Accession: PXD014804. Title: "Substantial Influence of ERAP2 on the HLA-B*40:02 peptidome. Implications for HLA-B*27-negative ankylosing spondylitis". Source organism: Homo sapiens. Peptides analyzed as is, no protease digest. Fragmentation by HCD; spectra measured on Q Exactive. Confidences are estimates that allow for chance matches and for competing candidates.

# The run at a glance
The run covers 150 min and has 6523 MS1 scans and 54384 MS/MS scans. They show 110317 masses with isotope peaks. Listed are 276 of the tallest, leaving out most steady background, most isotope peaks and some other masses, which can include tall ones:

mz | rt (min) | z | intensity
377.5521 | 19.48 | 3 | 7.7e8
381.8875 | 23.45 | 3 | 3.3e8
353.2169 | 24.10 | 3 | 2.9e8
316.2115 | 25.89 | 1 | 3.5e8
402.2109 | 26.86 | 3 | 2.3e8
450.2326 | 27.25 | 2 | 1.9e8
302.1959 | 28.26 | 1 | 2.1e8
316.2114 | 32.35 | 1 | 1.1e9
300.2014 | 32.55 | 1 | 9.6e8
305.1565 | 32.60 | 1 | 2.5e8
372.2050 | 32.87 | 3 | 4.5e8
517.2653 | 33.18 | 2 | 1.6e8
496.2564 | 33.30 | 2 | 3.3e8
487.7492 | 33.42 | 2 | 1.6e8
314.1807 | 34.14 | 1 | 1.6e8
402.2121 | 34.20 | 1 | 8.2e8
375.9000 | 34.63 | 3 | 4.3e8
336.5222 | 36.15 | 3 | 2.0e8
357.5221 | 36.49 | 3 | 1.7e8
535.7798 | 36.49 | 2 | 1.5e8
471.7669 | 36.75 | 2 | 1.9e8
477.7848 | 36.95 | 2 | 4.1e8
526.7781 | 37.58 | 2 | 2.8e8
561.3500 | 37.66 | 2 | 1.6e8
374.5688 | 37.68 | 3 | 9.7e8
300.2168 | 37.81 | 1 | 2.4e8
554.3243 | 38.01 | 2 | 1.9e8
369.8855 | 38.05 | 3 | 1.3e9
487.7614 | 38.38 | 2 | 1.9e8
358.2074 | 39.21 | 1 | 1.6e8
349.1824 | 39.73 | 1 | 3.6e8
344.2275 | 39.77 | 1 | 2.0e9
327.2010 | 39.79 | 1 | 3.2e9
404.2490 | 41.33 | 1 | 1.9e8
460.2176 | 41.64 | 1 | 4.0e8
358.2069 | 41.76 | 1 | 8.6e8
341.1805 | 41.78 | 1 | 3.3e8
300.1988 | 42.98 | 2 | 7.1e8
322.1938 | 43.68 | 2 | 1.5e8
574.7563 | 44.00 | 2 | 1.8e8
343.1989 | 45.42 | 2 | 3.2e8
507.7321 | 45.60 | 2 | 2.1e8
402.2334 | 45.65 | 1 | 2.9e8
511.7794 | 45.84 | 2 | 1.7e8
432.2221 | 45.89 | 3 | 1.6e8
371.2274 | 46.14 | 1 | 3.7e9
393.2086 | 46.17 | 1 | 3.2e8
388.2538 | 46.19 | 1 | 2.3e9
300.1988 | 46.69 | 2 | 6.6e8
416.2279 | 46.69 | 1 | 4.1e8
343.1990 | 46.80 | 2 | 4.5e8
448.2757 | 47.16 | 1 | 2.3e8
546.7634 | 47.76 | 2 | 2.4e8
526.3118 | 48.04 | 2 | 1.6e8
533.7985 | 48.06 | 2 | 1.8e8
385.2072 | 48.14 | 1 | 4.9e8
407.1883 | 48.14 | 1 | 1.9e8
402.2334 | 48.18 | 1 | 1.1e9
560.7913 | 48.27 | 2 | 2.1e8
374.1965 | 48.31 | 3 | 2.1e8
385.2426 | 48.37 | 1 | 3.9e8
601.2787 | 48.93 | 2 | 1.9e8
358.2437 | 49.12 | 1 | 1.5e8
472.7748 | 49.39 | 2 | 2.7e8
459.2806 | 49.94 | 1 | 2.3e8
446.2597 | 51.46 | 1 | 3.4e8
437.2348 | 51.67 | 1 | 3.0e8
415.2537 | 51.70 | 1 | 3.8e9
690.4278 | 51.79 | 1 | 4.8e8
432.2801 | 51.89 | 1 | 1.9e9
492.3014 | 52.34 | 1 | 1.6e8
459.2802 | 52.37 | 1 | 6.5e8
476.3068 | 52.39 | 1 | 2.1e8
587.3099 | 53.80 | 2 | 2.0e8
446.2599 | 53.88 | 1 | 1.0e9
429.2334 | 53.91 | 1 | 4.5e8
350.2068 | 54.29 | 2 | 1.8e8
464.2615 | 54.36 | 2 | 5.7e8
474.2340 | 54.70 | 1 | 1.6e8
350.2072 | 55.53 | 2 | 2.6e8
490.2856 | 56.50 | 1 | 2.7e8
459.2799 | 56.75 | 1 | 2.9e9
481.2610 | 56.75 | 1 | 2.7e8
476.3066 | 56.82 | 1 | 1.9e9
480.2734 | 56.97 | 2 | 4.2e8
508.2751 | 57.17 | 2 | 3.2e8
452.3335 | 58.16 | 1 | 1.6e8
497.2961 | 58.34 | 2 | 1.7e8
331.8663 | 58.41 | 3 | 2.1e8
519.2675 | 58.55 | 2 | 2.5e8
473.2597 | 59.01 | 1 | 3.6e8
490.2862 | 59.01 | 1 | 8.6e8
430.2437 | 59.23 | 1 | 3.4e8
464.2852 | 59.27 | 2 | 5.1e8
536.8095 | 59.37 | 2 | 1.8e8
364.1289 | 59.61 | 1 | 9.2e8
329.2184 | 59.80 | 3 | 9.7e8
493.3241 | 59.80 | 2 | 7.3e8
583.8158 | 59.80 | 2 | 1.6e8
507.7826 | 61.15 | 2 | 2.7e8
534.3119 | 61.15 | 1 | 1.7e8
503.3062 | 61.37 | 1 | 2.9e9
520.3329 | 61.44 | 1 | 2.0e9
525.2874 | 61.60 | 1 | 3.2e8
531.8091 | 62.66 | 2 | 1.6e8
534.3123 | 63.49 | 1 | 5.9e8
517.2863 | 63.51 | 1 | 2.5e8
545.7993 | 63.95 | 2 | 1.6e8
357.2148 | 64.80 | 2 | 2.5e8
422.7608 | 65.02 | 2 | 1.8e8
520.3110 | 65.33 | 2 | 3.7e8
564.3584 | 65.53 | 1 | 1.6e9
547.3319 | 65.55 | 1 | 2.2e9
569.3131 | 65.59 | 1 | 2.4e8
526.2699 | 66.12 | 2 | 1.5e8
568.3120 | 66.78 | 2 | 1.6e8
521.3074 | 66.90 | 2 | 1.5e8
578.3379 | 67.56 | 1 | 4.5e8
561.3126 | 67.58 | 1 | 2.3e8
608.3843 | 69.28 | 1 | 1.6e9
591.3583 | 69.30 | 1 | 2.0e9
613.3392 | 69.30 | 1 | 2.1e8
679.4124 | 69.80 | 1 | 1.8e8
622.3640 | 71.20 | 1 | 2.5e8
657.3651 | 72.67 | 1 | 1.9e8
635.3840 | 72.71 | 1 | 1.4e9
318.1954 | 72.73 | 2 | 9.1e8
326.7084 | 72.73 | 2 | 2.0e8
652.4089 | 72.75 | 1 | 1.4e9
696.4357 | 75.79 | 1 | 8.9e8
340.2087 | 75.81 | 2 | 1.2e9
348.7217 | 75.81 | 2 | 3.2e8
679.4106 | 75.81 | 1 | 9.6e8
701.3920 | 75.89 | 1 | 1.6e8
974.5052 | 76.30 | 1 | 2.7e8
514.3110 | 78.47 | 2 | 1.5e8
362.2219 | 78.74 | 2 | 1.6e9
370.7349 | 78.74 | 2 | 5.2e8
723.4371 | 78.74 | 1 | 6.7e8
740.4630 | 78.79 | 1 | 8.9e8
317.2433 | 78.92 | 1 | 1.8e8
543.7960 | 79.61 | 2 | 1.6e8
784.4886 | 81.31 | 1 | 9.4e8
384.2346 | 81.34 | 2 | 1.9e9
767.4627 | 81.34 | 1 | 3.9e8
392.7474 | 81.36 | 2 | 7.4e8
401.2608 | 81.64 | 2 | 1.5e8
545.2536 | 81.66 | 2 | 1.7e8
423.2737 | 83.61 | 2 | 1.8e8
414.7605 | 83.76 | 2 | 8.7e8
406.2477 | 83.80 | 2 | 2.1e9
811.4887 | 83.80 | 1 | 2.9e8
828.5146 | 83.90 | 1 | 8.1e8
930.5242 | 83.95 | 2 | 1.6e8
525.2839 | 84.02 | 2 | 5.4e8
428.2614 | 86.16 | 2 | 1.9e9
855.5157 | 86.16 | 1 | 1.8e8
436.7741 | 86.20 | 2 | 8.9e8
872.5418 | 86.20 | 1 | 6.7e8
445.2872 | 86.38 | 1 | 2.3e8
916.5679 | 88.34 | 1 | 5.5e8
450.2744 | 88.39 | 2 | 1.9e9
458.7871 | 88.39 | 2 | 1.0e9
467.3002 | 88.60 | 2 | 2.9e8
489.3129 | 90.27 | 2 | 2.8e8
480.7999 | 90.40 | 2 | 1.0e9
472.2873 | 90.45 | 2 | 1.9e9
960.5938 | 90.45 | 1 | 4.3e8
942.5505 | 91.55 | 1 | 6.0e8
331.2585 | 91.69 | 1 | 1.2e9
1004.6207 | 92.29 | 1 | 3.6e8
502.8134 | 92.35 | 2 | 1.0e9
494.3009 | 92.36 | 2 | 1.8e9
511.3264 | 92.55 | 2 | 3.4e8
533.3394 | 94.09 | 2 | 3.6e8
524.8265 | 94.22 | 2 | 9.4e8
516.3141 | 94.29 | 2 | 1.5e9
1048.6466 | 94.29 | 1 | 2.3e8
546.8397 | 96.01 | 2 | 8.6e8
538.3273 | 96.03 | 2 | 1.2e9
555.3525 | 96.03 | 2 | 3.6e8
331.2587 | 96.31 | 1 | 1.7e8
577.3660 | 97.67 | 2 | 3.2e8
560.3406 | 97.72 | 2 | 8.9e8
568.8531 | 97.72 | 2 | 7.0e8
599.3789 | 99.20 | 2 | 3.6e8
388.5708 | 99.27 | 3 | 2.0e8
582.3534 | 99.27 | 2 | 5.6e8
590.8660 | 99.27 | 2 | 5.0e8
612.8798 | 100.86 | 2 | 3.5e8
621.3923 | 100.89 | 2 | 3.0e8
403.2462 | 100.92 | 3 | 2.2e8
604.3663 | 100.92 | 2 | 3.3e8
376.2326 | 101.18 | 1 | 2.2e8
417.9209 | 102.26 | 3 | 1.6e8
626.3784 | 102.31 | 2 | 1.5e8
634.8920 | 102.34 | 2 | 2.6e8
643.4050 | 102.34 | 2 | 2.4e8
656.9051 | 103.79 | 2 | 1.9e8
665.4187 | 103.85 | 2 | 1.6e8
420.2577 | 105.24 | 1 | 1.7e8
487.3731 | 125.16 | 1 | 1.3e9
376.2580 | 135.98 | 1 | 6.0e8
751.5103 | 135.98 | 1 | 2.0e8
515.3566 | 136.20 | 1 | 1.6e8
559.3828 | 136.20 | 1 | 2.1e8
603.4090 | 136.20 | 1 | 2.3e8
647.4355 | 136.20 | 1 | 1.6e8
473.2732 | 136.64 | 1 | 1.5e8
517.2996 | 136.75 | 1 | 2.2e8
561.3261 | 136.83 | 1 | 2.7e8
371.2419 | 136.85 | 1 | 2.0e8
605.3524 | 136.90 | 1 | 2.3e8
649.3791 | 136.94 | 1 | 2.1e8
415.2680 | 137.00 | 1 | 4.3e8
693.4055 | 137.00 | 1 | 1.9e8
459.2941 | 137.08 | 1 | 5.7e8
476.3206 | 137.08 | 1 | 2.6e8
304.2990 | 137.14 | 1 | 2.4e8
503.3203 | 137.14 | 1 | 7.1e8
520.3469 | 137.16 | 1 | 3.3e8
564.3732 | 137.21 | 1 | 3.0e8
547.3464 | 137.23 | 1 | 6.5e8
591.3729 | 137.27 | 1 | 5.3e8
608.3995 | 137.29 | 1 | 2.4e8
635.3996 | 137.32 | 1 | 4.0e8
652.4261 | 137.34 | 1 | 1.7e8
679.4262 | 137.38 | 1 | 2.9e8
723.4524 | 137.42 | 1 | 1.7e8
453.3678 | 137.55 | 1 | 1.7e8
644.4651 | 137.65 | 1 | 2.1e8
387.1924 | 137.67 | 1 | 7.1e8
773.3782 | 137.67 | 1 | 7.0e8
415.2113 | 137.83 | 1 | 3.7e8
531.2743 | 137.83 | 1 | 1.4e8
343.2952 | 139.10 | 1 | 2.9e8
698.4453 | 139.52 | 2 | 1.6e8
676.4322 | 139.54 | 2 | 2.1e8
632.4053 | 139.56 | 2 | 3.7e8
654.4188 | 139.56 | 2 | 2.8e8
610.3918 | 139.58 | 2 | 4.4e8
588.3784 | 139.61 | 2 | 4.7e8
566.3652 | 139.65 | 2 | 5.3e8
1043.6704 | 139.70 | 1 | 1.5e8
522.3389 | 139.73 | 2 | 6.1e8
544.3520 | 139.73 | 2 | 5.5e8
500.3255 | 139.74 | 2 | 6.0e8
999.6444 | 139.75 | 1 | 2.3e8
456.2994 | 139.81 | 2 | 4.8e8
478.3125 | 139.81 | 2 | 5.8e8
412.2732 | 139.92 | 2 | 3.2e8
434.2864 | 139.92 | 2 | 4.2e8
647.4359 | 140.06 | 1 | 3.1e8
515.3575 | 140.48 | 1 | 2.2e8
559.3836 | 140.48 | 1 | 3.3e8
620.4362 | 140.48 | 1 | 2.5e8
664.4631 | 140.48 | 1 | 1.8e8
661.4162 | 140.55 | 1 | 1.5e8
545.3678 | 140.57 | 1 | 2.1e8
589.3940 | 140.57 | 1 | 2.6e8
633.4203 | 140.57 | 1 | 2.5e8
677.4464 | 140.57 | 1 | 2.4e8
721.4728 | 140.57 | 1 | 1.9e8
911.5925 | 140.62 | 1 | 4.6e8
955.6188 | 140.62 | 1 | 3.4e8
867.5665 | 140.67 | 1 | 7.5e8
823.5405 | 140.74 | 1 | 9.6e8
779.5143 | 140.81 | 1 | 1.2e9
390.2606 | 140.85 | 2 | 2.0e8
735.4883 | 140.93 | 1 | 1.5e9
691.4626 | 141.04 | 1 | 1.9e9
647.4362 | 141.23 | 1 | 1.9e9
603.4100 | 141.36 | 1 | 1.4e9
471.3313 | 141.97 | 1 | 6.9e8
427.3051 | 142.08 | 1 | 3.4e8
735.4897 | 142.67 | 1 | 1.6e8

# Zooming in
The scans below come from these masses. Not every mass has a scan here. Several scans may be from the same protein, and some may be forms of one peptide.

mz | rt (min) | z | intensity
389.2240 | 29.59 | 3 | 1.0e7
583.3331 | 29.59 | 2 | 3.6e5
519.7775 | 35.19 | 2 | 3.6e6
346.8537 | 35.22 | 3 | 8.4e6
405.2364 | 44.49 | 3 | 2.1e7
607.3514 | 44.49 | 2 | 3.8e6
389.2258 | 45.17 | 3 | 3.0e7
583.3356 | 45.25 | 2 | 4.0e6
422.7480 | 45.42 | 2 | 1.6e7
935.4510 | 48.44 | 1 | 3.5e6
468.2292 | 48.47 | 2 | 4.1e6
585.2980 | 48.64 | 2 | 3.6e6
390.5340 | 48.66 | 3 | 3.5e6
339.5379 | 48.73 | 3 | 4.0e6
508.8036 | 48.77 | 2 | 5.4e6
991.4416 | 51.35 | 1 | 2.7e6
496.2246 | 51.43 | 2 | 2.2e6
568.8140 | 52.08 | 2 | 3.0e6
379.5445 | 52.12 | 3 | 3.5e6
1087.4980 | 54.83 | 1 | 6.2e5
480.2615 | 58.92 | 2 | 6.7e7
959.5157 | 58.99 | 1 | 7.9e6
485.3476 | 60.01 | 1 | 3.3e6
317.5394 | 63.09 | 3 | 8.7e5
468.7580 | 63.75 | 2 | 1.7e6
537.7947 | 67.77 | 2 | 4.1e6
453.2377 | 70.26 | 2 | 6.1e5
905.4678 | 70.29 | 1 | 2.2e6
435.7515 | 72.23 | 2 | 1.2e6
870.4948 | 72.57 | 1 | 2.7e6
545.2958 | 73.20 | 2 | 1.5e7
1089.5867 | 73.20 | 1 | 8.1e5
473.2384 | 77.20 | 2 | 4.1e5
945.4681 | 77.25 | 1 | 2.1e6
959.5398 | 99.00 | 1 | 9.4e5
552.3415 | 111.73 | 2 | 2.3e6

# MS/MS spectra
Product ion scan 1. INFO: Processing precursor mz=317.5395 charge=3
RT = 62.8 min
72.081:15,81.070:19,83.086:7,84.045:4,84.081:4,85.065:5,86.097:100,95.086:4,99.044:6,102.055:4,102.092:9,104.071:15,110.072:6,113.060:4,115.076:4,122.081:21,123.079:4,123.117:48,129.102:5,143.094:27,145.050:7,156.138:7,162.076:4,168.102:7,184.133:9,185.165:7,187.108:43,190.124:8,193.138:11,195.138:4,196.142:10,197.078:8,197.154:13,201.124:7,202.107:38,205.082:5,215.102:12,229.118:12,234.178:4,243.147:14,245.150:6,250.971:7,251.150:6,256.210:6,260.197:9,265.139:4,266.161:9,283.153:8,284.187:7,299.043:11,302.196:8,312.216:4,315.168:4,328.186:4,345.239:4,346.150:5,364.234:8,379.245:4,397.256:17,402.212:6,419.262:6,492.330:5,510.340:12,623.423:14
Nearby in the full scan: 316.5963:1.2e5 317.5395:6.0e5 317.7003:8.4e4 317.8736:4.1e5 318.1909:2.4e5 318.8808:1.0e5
Explained peaks: 260.197 = y2+ +KL, 397.256 = y3+ +H, 510.340 = y4+ +I, 623.423 = y5+ +I, 312.216 = y5++, 419.262 = y7++ +DV, 229.118 = b2+ +LD, 328.186 = b3+ +V, 379.245 = y3-H2O+, 492.330 = y4-H2O+, 201.124 = a2+, 364.234 = int(IIH), 72.081 = Imm-V, 84.081 = Imm-K-NH3, 86.097 = Imm-L/I, 110.072 = Imm-H
Sequences that fit:
* LDVIIHKL: medium
* IVDILHKL: very low
* VDLIIKHI: very low
The evidence is split between these peptides.

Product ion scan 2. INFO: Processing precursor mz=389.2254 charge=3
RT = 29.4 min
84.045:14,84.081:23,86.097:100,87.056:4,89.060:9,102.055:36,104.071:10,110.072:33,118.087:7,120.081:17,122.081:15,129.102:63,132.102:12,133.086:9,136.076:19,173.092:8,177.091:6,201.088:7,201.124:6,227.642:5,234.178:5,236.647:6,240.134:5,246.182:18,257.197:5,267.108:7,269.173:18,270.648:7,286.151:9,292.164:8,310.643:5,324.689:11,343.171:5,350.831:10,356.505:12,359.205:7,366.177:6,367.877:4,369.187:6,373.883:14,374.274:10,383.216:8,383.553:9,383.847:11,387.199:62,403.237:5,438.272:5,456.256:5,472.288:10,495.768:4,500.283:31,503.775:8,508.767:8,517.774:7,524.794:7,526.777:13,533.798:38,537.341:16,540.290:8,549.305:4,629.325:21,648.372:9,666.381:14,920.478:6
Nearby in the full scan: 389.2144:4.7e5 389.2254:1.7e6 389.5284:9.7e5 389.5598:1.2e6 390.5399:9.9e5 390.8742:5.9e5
Explained peaks: 118.087 = y1+ +V, 246.182 = y2+ +K, 374.274 = y3+ +K, 537.341 = y4+ +Y, 269.173 = y4++, 666.381 = y5+ +E, 286.151 = b2+ +RE, 387.199 = b3+ +T, 500.283 = b4+ +I, 629.325 = b5+ +E, 920.478 = b7+ +YK, 524.794 = b8++ +K, 648.372 = y5-H2O+, 324.689 = y5-H2O++, 369.187 = b3-H2O+, 359.205 = a3+, 472.288 = a4+, 383.216 = prec-H2O+++, 383.553 = prec-NH3+++, 257.197 = int(KK), 292.164 = int(YK), 549.305 = int(EYKK), 84.045 = Imm-E-H2O, 84.081 = Imm-K-NH3, 86.097 = Imm-L/I, 102.055 = Imm-E, 136.076 = Imm-Y
Sequences that fit:
* RETIEYKKV: high

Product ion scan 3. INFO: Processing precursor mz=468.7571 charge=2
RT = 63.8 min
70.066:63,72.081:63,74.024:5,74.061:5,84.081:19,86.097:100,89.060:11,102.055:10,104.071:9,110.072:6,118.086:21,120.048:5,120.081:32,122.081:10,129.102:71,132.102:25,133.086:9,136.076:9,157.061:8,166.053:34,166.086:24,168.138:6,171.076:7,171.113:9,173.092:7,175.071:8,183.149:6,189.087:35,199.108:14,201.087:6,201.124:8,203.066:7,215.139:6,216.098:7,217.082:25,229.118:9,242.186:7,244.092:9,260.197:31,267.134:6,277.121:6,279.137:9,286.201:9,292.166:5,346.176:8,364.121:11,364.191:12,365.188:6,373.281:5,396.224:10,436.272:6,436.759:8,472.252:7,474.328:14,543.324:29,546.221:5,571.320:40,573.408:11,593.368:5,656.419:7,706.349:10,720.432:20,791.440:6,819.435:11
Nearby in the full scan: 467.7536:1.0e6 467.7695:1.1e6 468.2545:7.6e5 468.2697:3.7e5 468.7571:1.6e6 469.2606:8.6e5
Explained peaks: 132.102 = y1+ +L, 260.197 = y2+ +K, 373.281 = y3+ +I, 474.328 = y4+ +T, 720.432 = y6+ +M[+15.9949]V, 217.082 = b2+ +SE, 364.121 = b3+ +M[+15.9949], 242.186 = y2-H2O+, 546.221 = b5-H2O+, 189.087 = a2+, 436.759 = prec-CH4SO++, 72.081 = Imm-V, 74.061 = Imm-T, 84.081 = Imm-K-NH3, 86.097 = Imm-L/I, 102.055 = Imm-E
Sequences that fit:
* SEM[+15.9949]VTIKL: high

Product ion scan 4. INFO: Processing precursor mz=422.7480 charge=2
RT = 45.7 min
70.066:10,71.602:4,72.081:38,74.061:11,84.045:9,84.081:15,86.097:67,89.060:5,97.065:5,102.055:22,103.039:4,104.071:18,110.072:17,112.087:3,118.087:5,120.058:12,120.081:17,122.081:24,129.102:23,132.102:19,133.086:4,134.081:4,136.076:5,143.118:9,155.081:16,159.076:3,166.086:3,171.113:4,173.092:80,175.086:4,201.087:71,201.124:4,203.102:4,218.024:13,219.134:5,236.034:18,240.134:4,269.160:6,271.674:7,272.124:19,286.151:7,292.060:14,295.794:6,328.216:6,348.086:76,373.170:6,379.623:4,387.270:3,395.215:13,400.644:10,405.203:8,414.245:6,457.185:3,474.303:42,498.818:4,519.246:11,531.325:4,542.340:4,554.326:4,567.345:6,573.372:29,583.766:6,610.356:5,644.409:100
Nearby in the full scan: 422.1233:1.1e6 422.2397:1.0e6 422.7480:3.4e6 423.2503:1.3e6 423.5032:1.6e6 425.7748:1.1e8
Explained peaks: 132.102 = y1+ +L, 387.270 = y3+ +RV, 474.303 = y4+ +S, 573.372 = y5+ +V, 644.409 = y6+ +A, 201.087 = b2+ +AE, 272.124 = b3+ +A, 173.092 = a2+, 143.118 = int(AV-CO), 171.113 = int(AV), 414.245 = int(AVSR), 72.081 = Imm-V, 84.045 = Imm-E-H2O, 86.097 = Imm-L/I, 102.055 = Imm-E, 112.087 = Imm-R-NH3
Sequences that fit:
* AEAVSRVL: medium
* AEAVVRLS: very low
The evidence is split between these peptides.

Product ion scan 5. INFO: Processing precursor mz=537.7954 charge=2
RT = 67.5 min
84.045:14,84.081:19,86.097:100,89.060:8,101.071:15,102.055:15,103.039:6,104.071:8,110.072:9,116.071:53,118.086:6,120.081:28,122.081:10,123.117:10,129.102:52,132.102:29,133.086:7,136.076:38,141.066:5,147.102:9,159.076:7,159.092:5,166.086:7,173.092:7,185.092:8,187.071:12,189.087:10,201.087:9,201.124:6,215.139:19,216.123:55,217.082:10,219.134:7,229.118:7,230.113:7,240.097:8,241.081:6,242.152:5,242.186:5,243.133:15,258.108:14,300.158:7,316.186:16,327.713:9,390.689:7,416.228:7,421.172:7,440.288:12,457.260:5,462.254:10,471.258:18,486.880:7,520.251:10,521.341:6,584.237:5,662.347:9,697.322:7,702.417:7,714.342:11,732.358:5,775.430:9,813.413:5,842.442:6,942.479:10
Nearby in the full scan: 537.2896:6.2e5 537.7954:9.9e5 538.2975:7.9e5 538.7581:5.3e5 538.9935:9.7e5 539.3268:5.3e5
Explained peaks: 116.071 = y1+ +P, 215.139 = y2+ +V, 327.713 = y6++, 258.108 = b2+ +QE, 421.172 = b3+ +Y, 732.358 = b6+ +PTL, 240.097 = b2-H2O+, 241.081 = b2-NH3+, 714.342 = b6-H2O+, 842.442 = b7-H2O+, 471.258 = b8-H2O++, 101.071 = a1+, 230.113 = a2+, 440.288 = int(PTLK), 84.045 = Imm-E-H2O, 84.081 = Imm-K-NH3, 86.097 = Imm-L/I, 102.055 = Imm-E, 136.076 = Imm-Y
Sequences that fit:
* QEYPTLKVP: medium

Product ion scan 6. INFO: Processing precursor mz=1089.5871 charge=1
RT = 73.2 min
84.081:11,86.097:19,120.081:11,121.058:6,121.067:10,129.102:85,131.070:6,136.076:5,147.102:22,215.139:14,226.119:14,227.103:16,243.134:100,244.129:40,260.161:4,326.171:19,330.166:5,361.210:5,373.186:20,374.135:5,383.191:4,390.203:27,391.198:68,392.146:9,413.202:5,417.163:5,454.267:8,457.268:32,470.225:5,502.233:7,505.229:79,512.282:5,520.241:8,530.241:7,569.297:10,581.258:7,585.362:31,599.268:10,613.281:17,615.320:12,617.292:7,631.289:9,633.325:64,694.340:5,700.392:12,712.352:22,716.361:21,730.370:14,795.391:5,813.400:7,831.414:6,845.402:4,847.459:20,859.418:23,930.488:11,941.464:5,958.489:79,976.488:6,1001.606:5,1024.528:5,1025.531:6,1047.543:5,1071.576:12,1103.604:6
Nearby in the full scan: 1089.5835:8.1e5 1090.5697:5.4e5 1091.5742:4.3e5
Explained peaks: 457.268 = y4+, 585.362 = y5+ +K, 700.392 = y6+ +D, 847.459 = y7+ +F, 976.488 = y8+ +E, 243.134 = b2+ +IE, 390.203 = b3+ +F, 505.229 = b4+ +D, 633.325 = b5+ +K, 730.370 = b6+ +P, 859.418 = b7+ +E, 958.489 = b8+ +V, 615.320 = b5-H2O+, 941.464 = b8-NH3+, 215.139 = a2+, 930.488 = a8+, 1071.576 = prec-H2O+, 227.103 = int(PE), 244.129 = int(DK), 326.171 = int(PEV), 374.135 = int(EFD-H2O), 391.198 = int(FDK), 392.146 = int(EFD), 454.267 = int(KPEV), 470.225 = int(DKPE), 520.241 = int(EFDK), 84.081 = Imm-K-NH3, 86.097 = Imm-L/I, 120.081 = Imm-F
Sequences that fit:
* IEFDKPEVL: high

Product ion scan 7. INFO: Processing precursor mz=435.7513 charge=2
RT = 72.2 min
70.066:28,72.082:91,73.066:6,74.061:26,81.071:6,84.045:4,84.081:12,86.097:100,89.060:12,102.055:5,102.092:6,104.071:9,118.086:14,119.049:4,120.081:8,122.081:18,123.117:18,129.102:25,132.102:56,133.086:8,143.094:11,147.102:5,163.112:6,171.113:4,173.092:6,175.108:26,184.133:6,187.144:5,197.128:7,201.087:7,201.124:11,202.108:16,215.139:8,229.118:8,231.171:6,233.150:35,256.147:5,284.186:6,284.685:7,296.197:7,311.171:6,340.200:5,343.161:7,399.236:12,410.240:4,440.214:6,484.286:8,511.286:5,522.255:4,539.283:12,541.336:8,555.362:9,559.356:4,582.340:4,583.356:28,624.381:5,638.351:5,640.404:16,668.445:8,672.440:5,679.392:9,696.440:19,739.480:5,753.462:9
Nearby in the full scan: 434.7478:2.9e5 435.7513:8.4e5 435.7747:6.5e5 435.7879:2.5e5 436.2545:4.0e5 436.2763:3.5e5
Explained peaks: 132.102 = y1+ +L, 233.150 = y2+ +T, 229.118 = b2+ +VE, 343.161 = b3+ +N, 440.214 = b4+ +P, 539.283 = b5+ +V, 638.351 = b6+ +V, 215.139 = y2-H2O+, 522.255 = b5-NH3+, 201.124 = a2+, 511.286 = a5+, 197.128 = int(PV), 296.197 = int(PVV), 311.171 = int(NPV), 410.240 = int(NPVV), 70.066 = Imm-P, 72.082 = Imm-V, 74.061 = Imm-T, 84.045 = Imm-E-H2O, 86.097 = Imm-L/I, 102.055 = Imm-E
Sequences that fit:
* VENPVVTL: high

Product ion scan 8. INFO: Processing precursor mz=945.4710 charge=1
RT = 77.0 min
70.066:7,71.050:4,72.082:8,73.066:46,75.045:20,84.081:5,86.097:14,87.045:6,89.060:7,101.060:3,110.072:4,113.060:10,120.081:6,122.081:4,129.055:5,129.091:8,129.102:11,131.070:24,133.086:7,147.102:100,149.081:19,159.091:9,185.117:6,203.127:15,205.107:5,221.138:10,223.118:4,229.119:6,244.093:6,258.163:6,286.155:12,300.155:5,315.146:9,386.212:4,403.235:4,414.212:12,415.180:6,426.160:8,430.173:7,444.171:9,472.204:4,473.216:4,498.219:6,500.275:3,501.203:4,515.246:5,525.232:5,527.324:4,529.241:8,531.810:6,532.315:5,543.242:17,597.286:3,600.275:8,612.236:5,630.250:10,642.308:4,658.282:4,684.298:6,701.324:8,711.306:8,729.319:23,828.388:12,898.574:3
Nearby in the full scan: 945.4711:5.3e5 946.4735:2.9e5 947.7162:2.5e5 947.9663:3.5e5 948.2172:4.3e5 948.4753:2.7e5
Explained peaks: 403.235 = y3+ +WVV, 229.119 = b2+ +VE, 300.155 = b3+ +A, 415.180 = b4+ +D, 472.204 = b5+ +G, 543.242 = b6+ +A, 729.319 = b7+ +W, 828.388 = b8+ +V, 525.232 = b6-H2O+, 711.306 = b7-H2O+, 515.246 = a6+, 701.324 = a7+, 72.082 = Imm-V, 159.091 = Imm-W
Sequences that fit:
* VEADGAWVV: high

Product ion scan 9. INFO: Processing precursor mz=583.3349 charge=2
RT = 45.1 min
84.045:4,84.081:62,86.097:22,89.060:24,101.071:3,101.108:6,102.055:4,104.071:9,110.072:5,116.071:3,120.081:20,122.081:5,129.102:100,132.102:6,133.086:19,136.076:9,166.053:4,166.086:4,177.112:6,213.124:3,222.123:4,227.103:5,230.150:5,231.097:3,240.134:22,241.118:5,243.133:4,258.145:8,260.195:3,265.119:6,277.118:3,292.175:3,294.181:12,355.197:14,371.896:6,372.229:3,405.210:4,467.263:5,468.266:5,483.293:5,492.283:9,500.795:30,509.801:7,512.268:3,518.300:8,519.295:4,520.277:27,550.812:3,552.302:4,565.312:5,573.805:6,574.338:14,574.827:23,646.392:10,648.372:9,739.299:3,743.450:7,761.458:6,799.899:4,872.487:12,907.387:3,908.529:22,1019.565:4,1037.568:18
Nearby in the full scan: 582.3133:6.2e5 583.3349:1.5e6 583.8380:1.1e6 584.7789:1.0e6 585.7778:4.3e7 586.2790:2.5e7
Explained peaks: 166.086 = y1+ +F, 294.181 = y2+ +K, 520.277 = y4+ +PE, 648.372 = y5+ +K, 761.458 = y6+ +L, 908.529 = y7+ +F, 1037.568 = y8+ +E, 258.145 = b2+ +KE, 405.210 = b3+ +F, 518.300 = b4+ +L, 646.392 = b5+ +K, 743.450 = b6+ +P, 372.229 = b6++, 872.487 = b7+ +E, 500.795 = b8++ +K, 1019.565 = y8-H2O+, 240.134 = b2-H2O+, 241.118 = b2-NH3+, 492.283 = b8-NH3++, 101.108 = a1+, 230.150 = a2+, 574.827 = prec-NH3++, 227.103 = int(PE), 277.118 = int(EF), 355.197 = int(KPE), 483.293 = int(KPEK), 84.045 = Imm-E-H2O, 84.081 = Imm-K-NH3, 86.097 = Imm-L/I, 102.055 = Imm-E, 120.081 = Imm-F
Sequences that fit:
* KEFLKPEKF: high

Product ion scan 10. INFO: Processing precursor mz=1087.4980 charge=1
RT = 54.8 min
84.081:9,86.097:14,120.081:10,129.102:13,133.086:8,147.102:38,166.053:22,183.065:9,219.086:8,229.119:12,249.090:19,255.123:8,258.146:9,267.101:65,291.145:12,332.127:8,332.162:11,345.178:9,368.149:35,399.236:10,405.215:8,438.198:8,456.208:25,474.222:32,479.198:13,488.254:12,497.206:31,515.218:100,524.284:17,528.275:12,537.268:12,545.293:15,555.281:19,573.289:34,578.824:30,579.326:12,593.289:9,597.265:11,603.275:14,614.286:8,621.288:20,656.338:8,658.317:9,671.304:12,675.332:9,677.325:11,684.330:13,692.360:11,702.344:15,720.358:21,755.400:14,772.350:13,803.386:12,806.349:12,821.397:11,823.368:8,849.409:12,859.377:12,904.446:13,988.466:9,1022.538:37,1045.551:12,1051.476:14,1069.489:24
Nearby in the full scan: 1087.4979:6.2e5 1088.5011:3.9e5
Explained peaks: 166.053 = y1+ +M[+15.9949], 267.101 = y2+ +T, 368.149 = y3+ +T, 515.218 = y4+ +F, 614.286 = y5+ +V, 671.304 = y6+ +G, 772.350 = y7+ +T, 229.119 = b2+ +VE, 474.222 = b5+ +STG, 573.289 = b6+ +V, 720.358 = b7+ +F, 821.397 = b8+ +T, 249.090 = y2-H2O+, 497.206 = y4-H2O+, 456.208 = b5-H2O+, 555.281 = b6-H2O+, 702.344 = b7-H2O+, 803.386 = b8-H2O+, 904.446 = b9-H2O+, 545.293 = a6+, 692.360 = a7+, 1069.489 = prec-H2O+, 258.146 = int(TGV), 345.178 = int(STGV), 405.215 = int(TGVF), 120.081 = Imm-F
Sequences that fit:
* VESTGVFTTM[+15.9949]: high

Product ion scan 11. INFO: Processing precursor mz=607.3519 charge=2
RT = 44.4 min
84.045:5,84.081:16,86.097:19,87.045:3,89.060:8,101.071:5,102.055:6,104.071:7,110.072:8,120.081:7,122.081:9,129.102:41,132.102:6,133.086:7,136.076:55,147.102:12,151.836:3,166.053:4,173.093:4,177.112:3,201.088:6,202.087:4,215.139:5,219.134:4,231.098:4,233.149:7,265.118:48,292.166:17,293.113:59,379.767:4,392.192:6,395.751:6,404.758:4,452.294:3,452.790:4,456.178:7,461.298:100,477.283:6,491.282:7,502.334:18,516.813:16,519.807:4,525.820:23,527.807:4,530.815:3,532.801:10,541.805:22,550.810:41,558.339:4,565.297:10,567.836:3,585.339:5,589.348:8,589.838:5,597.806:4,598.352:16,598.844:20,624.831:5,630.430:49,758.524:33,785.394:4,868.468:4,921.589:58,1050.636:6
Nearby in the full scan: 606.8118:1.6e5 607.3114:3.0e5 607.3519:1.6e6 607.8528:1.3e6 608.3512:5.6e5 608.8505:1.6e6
Explained peaks: 132.102 = y1+ +L, 233.149 = y2+ +T, 502.334 = y4+ +RL, 630.430 = y5+ +K, 758.524 = y6+ +K, 379.767 = y6++, 921.589 = y7+ +Y, 461.298 = y7++, 1050.636 = y8+ +E, 525.820 = y8++, 293.113 = b2+ +YE, 456.178 = b3+ +Y, 868.468 = b6+ +KKR, 491.282 = b7++ +L, 541.805 = b8++ +T, 215.139 = y2-H2O+, 452.294 = y7-H2O++, 452.790 = y7-NH3++, 516.813 = y8-H2O++, 532.801 = b8-H2O++, 265.118 = a2+, 598.352 = prec-H2O++, 598.844 = prec-NH3++, 292.166 = int(YK), 84.045 = Imm-E-H2O, 84.081 = Imm-K-NH3, 86.097 = Imm-L/I, 102.055 = Imm-E, 136.076 = Imm-Y
Sequences that fit:
* YEYKKRLTL: high

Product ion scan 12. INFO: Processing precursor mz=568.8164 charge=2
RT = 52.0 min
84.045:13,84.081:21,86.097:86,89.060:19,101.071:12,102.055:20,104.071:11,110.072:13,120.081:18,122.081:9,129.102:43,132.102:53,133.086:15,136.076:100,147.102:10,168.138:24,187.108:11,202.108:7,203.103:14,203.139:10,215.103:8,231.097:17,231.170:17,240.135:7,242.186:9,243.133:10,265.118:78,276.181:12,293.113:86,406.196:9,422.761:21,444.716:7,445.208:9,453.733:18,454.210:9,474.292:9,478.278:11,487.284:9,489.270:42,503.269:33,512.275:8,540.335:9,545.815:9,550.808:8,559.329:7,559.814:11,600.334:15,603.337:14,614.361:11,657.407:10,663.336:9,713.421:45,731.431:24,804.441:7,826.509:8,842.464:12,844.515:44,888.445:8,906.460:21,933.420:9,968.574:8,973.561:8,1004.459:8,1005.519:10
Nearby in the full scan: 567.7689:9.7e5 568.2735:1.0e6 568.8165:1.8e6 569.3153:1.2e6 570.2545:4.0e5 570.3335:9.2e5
Explained peaks: 132.102 = y1+ +L, 231.170 = y2+ +V, 474.292 = y4+ +KD, 603.337 = y5+ +E, 731.431 = y6+ +K, 844.515 = y7+ +L, 422.761 = y7++, 973.561 = y8+ +E, 487.284 = y8++, 293.113 = b2+ +YE, 406.196 = b3+ +L, 663.336 = b5+ +KE, 906.460 = b7+ +KD, 453.733 = b7++, 1005.519 = b8+ +V, 503.269 = b8++, 713.421 = y6-H2O+, 826.509 = y7-H2O+, 478.278 = y8-H2O++, 888.445 = b7-H2O+, 265.118 = a2+, 559.814 = prec-H2O++, 187.108 = int(DV-CO), 215.103 = int(DV), 242.186 = int(LK), 243.133 = int(EL), 84.045 = Imm-E-H2O, 84.081 = Imm-K-NH3, 86.097 = Imm-L/I, 102.055 = Imm-E, 136.076 = Imm-Y
Sequences that fit:
* YELKEKDVL: high

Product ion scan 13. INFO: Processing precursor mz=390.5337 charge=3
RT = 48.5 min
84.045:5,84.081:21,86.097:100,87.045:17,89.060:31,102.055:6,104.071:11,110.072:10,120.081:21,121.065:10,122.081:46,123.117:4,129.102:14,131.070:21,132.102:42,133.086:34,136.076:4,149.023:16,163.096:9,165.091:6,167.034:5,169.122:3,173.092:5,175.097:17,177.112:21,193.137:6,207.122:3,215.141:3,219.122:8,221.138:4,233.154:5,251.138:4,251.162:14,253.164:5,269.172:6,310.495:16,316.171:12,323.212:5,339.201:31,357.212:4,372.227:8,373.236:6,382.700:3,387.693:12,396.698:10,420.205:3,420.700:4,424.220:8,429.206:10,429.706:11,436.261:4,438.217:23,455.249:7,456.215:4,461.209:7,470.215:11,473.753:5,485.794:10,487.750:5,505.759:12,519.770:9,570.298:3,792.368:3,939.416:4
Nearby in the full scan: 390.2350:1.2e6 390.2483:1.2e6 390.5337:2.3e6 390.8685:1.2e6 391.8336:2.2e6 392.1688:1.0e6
Explained peaks: 132.102 = y1+ +L, 372.227 = b3+ +KDK, 251.138 = b4++ +E, 396.698 = b7++ +FGS, 939.416 = b8+ +M[+15.9949], 470.215 = b8++, 387.693 = b7-H2O++, 461.209 = b8-H2O++, 84.045 = Imm-E-H2O, 84.081 = Imm-K-NH3, 86.097 = Imm-L/I, 102.055 = Imm-E, 120.081 = Imm-F
Sequences that fit:
* KDKEFGSM[+15.9949]VL: high

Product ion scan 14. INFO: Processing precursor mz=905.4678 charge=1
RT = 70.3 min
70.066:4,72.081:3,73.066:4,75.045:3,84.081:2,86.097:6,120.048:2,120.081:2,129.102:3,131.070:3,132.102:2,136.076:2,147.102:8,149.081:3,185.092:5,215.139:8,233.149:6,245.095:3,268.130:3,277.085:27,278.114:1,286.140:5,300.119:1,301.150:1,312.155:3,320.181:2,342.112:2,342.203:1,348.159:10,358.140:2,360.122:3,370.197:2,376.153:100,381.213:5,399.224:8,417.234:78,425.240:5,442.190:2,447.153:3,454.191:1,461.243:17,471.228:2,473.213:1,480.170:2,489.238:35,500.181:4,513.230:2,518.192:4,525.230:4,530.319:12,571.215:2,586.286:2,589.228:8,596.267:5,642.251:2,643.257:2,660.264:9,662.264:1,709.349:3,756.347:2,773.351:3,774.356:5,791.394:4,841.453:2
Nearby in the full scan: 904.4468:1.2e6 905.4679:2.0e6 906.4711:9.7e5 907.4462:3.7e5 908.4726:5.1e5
Explained peaks: 132.102 = y1+ +L, 233.149 = y2+ +T, 320.181 = y3+ +S, 417.234 = y4+ +P, 530.319 = y5+ +I, 277.085 = b2+ +M[+15.9949]E, 376.153 = b3+ +V, 489.238 = b4+ +I, 586.286 = b5+ +P, 215.139 = y2-H2O+, 399.224 = y4-H2O+, 312.155 = b3-CH4SO+, 425.240 = b4-CH4SO+, 471.228 = b4-H2O+, 120.048 = a1+, 348.159 = a3+, 461.243 = a4+, 185.092 = int(PS), 268.130 = int(PST-H2O), 286.140 = int(PST), 342.203 = int(EVI), 70.066 = Imm-P, 72.081 = Imm-V, 86.097 = Imm-L/I
Sequences that fit:
* M[+15.9949]EVIPSTL: high

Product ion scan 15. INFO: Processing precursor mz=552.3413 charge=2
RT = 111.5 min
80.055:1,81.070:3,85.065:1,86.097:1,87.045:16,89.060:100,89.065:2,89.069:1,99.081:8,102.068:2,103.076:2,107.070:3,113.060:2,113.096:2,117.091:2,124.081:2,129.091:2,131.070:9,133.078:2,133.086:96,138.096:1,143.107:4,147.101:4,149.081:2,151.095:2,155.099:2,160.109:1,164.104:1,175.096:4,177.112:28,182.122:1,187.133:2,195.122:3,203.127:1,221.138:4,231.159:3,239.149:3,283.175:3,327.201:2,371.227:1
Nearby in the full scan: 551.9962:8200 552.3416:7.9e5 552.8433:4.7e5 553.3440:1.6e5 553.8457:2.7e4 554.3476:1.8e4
Explained peaks: none made
Sequences that fit: no peptide assigned

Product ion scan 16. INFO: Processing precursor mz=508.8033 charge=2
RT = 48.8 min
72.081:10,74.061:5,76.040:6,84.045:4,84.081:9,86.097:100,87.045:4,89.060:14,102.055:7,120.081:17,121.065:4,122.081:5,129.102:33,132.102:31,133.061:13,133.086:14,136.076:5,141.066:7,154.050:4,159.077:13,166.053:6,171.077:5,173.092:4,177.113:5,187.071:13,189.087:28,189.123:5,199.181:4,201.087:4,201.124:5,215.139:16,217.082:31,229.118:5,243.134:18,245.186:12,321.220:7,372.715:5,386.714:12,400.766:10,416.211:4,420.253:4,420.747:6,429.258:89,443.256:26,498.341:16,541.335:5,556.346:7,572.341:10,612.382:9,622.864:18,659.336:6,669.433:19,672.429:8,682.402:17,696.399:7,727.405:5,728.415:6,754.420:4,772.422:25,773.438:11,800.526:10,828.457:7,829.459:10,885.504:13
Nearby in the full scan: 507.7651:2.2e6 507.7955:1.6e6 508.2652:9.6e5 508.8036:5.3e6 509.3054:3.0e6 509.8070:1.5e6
Explained peaks: 132.102 = y1+ +L, 245.186 = y2+ +I, 672.429 = y6+, 800.526 = y7+ +K, 400.766 = y7++, 217.082 = b2+ +SE, 416.211 = b4+ +KA, 659.336 = b6+ +KD, 772.422 = b7+ +L, 386.714 = b7++, 885.504 = b8+ +I, 443.256 = b8++, 189.087 = a2+, 84.045 = Imm-E-H2O, 84.081 = Imm-K-NH3, 86.097 = Imm-L/I, 102.055 = Imm-E
Sequences that fit:
* SEKAKDLIL: high

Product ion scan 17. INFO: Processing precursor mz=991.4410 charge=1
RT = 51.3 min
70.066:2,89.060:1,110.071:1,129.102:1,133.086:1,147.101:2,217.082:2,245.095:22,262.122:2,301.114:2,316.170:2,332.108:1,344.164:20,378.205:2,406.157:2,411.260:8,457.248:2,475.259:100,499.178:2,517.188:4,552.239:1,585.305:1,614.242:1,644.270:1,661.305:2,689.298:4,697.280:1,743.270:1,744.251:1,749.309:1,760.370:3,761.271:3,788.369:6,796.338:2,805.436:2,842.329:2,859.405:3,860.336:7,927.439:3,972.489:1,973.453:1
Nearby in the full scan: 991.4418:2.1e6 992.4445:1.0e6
Explained peaks: 378.205 = y3+ +M[+15.9949]VL, 475.259 = y4+ +P, 217.082 = b2+ +SE, 332.108 = b3+ +D, 517.188 = b5+ +GQ, 614.242 = b6+ +P, 761.271 = b7+ +M[+15.9949], 860.336 = b8+ +V, 411.260 = y4-CH4SO+, 457.248 = y4-H2O+, 499.178 = b5-H2O+, 697.280 = b7-CH4SO+, 743.270 = b7-H2O+, 744.251 = b7-NH3+, 842.329 = b8-H2O+, 927.439 = prec-CH4SO+, 245.095 = int(PM[+15.9949]), 301.114 = int(DGQ), 344.164 = int(PM[+15.9949]V), 70.066 = Imm-P
Sequences that fit:
* SEDGQPM[+15.9949]VL: high

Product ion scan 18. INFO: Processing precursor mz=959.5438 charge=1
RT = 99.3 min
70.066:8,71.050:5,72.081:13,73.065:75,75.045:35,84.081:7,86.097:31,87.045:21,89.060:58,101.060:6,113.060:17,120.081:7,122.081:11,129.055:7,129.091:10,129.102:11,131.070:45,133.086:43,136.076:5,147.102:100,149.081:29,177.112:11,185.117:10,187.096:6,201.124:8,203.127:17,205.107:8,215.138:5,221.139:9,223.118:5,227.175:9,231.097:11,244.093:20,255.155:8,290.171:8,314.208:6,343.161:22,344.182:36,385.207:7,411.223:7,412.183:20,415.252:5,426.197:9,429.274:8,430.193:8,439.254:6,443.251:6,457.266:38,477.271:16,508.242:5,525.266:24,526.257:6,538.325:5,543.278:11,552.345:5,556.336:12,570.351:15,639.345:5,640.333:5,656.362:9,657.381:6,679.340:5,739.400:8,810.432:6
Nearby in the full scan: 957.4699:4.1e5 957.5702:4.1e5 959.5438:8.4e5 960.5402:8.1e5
Explained peaks: 244.093 = b2+ +NE, 343.161 = b3+ +V, 430.193 = b4+ +S, 543.278 = b5+ +L, 656.362 = b6+ +L, 412.183 = b4-H2O+, 525.266 = b5-H2O+, 739.400 = b7-H2O+, 810.432 = b8-H2O+, 72.081 = Imm-V, 86.097 = Imm-L/I
Sequences that fit:
* NEVSLLTAL: high

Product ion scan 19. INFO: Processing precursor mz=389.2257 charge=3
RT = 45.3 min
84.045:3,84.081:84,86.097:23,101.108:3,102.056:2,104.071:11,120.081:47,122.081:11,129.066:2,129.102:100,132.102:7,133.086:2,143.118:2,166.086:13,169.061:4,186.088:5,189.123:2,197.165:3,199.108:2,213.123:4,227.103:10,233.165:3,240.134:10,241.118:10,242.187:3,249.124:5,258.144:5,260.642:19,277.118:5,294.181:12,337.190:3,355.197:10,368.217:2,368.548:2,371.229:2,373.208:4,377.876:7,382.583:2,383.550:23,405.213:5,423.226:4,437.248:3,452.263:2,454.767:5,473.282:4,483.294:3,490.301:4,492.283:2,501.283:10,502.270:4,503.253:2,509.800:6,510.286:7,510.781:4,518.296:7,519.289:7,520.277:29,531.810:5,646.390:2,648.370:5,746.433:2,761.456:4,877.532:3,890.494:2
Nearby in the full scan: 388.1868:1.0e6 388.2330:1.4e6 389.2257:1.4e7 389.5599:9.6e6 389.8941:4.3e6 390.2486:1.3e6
The same neutral mass as scan 9, at another charge and at about the same time. Recurring here: that scan's b3+, b4+, b5+, y1+, y2+, y4+, y5+ and y6+.
Explained peaks: 166.086 = y1+ +F, 294.181 = y2+ +K, 423.226 = y3+ +E, 520.277 = y4+ +P, 260.642 = y4++, 648.370 = y5+ +K, 761.456 = y6+ +L, 454.767 = y7++ +F, 519.289 = y8++ +E, 258.144 = b2+ +KE, 405.213 = b3+ +F, 518.296 = b4+ +L, 646.390 = b5+ +K, 502.270 = y4-H2O+, 503.253 = y4-NH3+, 510.286 = y8-H2O++, 510.781 = y8-NH3++, 240.134 = b2-H2O+, 241.118 = b2-NH3+, 492.283 = b8-NH3++, 101.108 = a1+, 490.301 = a4+, 383.550 = prec-NH3+++, 199.108 = int(PE-CO), 227.103 = int(PE), 242.187 = int(LK), 249.124 = int(EF-CO), 277.118 = int(EF), 355.197 = int(KPE), 483.294 = int(KPEK), 84.045 = Imm-E-H2O, 84.081 = Imm-K-NH3, 86.097 = Imm-L/I, 102.056 = Imm-E, 120.081 = Imm-F
Sequences that fit:
* KEFLKPEKF: high

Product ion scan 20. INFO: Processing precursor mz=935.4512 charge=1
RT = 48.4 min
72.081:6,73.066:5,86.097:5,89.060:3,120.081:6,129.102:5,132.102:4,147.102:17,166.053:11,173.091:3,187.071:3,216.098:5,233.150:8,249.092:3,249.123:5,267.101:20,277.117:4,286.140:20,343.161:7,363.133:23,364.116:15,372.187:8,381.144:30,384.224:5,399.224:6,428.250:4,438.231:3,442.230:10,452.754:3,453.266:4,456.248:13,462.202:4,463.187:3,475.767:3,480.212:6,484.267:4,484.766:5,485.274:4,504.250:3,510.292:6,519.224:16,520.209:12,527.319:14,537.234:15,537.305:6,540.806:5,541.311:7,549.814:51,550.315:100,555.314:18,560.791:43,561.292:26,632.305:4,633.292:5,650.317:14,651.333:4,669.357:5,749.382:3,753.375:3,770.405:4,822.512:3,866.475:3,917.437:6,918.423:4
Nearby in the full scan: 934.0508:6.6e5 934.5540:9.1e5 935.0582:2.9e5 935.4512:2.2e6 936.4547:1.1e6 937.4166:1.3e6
Explained peaks: 166.053 = y1+ +M[+15.9949], 267.101 = y2+ +T, 381.144 = y3+ +N, 480.212 = y4+ +V, 537.234 = y5+ +G, 650.317 = y6+ +I, 749.382 = y7+ +V, 187.071 = b2+ +GE, 286.140 = b3+ +V, 399.224 = b4+ +I, 456.248 = b5+ +G, 555.314 = b6+ +V, 669.357 = b7+ +N, 770.405 = b8+ +T, 249.092 = y2-H2O+, 363.133 = y3-H2O+, 462.202 = y4-H2O+, 463.187 = y4-NH3+, 519.224 = y5-H2O+, 520.209 = y5-NH3+, 632.305 = y6-H2O+, 633.292 = y6-NH3+, 438.231 = b5-H2O+, 537.305 = b6-H2O+, 753.375 = b8-NH3+, 428.250 = a5+, 527.319 = a6+, 917.437 = prec-H2O+, 918.423 = prec-NH3+, 372.187 = int(GVNT), 384.224 = int(IGVN), 72.081 = Imm-V, 86.097 = Imm-L/I
Sequences that fit:
* GEVIGVNTM[+15.9949]: high

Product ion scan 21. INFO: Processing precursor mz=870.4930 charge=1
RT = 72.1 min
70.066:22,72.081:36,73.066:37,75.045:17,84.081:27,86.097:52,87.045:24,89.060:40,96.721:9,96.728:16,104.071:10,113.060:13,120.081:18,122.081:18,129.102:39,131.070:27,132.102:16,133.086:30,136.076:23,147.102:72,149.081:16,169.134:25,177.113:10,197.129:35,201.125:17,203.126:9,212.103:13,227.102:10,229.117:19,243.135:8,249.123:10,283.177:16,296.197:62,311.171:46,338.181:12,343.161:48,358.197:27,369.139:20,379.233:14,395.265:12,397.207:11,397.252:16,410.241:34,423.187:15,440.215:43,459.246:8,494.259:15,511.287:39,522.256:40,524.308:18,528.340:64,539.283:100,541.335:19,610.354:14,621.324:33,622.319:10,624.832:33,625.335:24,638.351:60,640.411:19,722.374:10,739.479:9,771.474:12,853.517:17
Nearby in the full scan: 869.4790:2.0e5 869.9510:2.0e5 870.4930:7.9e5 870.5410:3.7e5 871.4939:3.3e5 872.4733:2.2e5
Same neutral mass as scan 7, at another charge and at about the same time. Recurring here: scan 7's b2+, b3+, b4+, b5+, b6+ and y1+.
Explained peaks: 132.102 = y1+ +L, 528.340 = y5+, 229.117 = b2+ +VE, 343.161 = b3+ +N, 440.215 = b4+ +P, 539.283 = b5+ +V, 638.351 = b6+ +V, 423.187 = b4-NH3+, 522.256 = b5-NH3+, 621.324 = b6-NH3+, 722.374 = b7-NH3+, 201.125 = a2+, 511.287 = a5+, 610.354 = a6+, 296.197 = int(PVV), 311.171 = int(NPV), 410.241 = int(NPVV), 70.066 = Imm-P, 72.081 = Imm-V, 86.097 = Imm-L/I
Sequences that fit:
* VENPVVTL: fairly high

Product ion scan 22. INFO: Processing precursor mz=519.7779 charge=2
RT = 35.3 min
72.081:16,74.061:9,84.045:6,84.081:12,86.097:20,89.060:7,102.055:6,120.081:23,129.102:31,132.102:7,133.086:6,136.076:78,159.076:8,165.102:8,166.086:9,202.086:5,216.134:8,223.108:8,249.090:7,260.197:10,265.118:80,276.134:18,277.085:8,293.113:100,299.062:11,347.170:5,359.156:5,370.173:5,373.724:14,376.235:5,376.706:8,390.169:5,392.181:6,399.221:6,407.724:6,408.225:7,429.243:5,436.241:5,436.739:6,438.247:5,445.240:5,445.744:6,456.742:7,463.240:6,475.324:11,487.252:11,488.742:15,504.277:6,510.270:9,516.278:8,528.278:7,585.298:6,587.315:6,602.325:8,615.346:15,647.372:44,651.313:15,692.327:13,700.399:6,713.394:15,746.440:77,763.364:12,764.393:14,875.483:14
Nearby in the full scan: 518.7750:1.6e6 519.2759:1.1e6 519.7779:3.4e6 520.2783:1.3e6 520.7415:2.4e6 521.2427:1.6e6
Explained peaks: 132.102 = y1+ +L, 260.197 = y2+ +K, 475.324 = y4+ +SK, 647.372 = y6+ +GD, 746.440 = y7+ +V, 373.724 = y7++, 875.483 = y8+ +E, 438.247 = y8++, 293.113 = b2+ +YE, 392.181 = b3+ +V, 429.243 = y8-H2O++, 265.118 = a2+, 216.134 = int(SK), 359.156 = int(VGDS), 72.081 = Imm-V, 84.045 = Imm-E-H2O, 84.081 = Imm-K-NH3, 86.097 = Imm-L/I, 102.055 = Imm-E, 136.076 = Imm-Y
Sequences that fit:
* YEVGDSKKL: high

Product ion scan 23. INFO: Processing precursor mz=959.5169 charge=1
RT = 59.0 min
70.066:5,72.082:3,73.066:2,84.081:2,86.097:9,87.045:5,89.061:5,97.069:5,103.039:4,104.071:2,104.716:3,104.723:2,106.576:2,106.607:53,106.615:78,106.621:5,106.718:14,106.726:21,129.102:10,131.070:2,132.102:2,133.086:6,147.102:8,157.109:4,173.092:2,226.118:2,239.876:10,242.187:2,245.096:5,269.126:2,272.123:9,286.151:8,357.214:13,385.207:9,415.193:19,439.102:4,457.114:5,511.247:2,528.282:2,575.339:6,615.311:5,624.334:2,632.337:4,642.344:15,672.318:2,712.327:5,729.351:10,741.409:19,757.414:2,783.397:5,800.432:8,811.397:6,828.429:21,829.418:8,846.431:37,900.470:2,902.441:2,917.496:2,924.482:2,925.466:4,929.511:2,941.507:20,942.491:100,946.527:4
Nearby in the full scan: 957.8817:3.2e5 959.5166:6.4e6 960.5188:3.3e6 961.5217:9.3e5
Explained peaks: 132.102 = y1+ +L, 286.151 = b2+ +RE, 415.193 = b3+ +E, 528.282 = b4+ +L, 615.311 = b5+ +S, 729.351 = b6+ +N, 828.429 = b7+ +V, 511.247 = b4-NH3+, 712.327 = b6-NH3+, 811.397 = b7-NH3+, 941.507 = prec-H2O+, 942.491 = prec-NH3+, 72.082 = Imm-V, 86.097 = Imm-L/I
Sequences that fit:
* REELSNVL: high

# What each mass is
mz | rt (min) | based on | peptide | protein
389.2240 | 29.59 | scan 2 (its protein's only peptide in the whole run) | RETIEYKKV | CEP57 (rests on one peptide)
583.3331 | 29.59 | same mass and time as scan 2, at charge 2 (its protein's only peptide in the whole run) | RETIEYKKV | CEP57 (rests on one peptide)
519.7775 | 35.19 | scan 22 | YEVGDSKKL | CSDE1
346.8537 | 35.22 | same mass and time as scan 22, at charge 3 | YEVGDSKKL | CSDE1
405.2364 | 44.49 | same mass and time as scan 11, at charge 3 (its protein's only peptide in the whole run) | YEYKKRLTL | MPHOSPH10 (rests on one peptide)
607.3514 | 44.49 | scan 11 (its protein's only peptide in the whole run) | YEYKKRLTL | MPHOSPH10 (rests on one peptide)
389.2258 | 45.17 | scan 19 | KEFLKPEKF | OGFOD1
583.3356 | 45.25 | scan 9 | KEFLKPEKF | OGFOD1
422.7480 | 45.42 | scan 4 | AEAVSRVL (uncertain) | ATOX1, if the peptide is right
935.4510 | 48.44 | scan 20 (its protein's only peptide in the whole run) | GEVIGVNTM[+15.9949] | HTRA2 (rests on one peptide)
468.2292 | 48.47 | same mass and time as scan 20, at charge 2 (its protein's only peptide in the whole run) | GEVIGVNTM[+15.9949] | HTRA2 (rests on one peptide)
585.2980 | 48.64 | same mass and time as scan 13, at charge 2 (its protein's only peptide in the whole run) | KDKEFGSM[+15.9949]VL | RFC5 (rests on one peptide)
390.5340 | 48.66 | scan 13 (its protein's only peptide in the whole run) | KDKEFGSM[+15.9949]VL | RFC5 (rests on one peptide)
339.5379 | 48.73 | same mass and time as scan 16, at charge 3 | SEKAKDLIL | STK38L (or a close relative)
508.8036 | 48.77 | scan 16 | SEKAKDLIL | STK38L (or a close relative)
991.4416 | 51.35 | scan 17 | SEDGQPM[+15.9949]VL | KDM3B
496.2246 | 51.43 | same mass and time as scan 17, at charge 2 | SEDGQPM[+15.9949]VL | KDM3B
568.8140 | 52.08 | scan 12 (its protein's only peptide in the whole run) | YELKEKDVL | SNIP1 (rests on one peptide)
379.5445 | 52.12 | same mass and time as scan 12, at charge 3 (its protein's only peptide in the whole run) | YELKEKDVL | SNIP1 (rests on one peptide)
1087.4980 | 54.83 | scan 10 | VESTGVFTTM[+15.9949] | GAPDH
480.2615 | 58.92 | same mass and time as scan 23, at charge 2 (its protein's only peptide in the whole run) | REELSNVL | RPL36 (rests on one peptide)
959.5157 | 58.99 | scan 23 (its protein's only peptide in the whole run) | REELSNVL | RPL36 (rests on one peptide)
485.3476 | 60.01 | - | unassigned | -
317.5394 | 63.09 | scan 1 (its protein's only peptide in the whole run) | LDVIIHKL (uncertain) | ITPK1, if the peptide is right (rests on one peptide)
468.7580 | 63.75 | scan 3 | SEM[+15.9949]VTIKL | ZNFX1
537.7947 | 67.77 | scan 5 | QEYPTLKVP (uncertain) | MAEA, if the peptide is right
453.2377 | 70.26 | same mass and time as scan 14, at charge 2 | M[+15.9949]EVIPSTL | CCT4
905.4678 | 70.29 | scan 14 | M[+15.9949]EVIPSTL | CCT4
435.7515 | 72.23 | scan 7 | VENPVVTL | CNTRL
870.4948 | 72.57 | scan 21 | VENPVVTL | CNTRL
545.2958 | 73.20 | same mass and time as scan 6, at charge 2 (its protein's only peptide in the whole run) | IEFDKPEVL | ABCC12 (rests on one peptide)
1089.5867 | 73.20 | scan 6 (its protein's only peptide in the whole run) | IEFDKPEVL | ABCC12 (rests on one peptide)
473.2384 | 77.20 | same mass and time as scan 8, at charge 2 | VEADGAWVV | STK38L
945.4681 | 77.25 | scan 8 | VEADGAWVV | STK38L
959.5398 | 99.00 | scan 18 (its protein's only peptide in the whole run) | NEVSLLTAL | PPRC1 (rests on one peptide)
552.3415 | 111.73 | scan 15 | unassigned | -

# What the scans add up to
- Scans 8 and 16: 2 peptides of Serine/threonine-protein kinase 38-like (STK38L, Q9Y2H1). These scans cover residues 143-151 and 351-359 of its 464 residues. 1 of the peptides could also come from a close relative.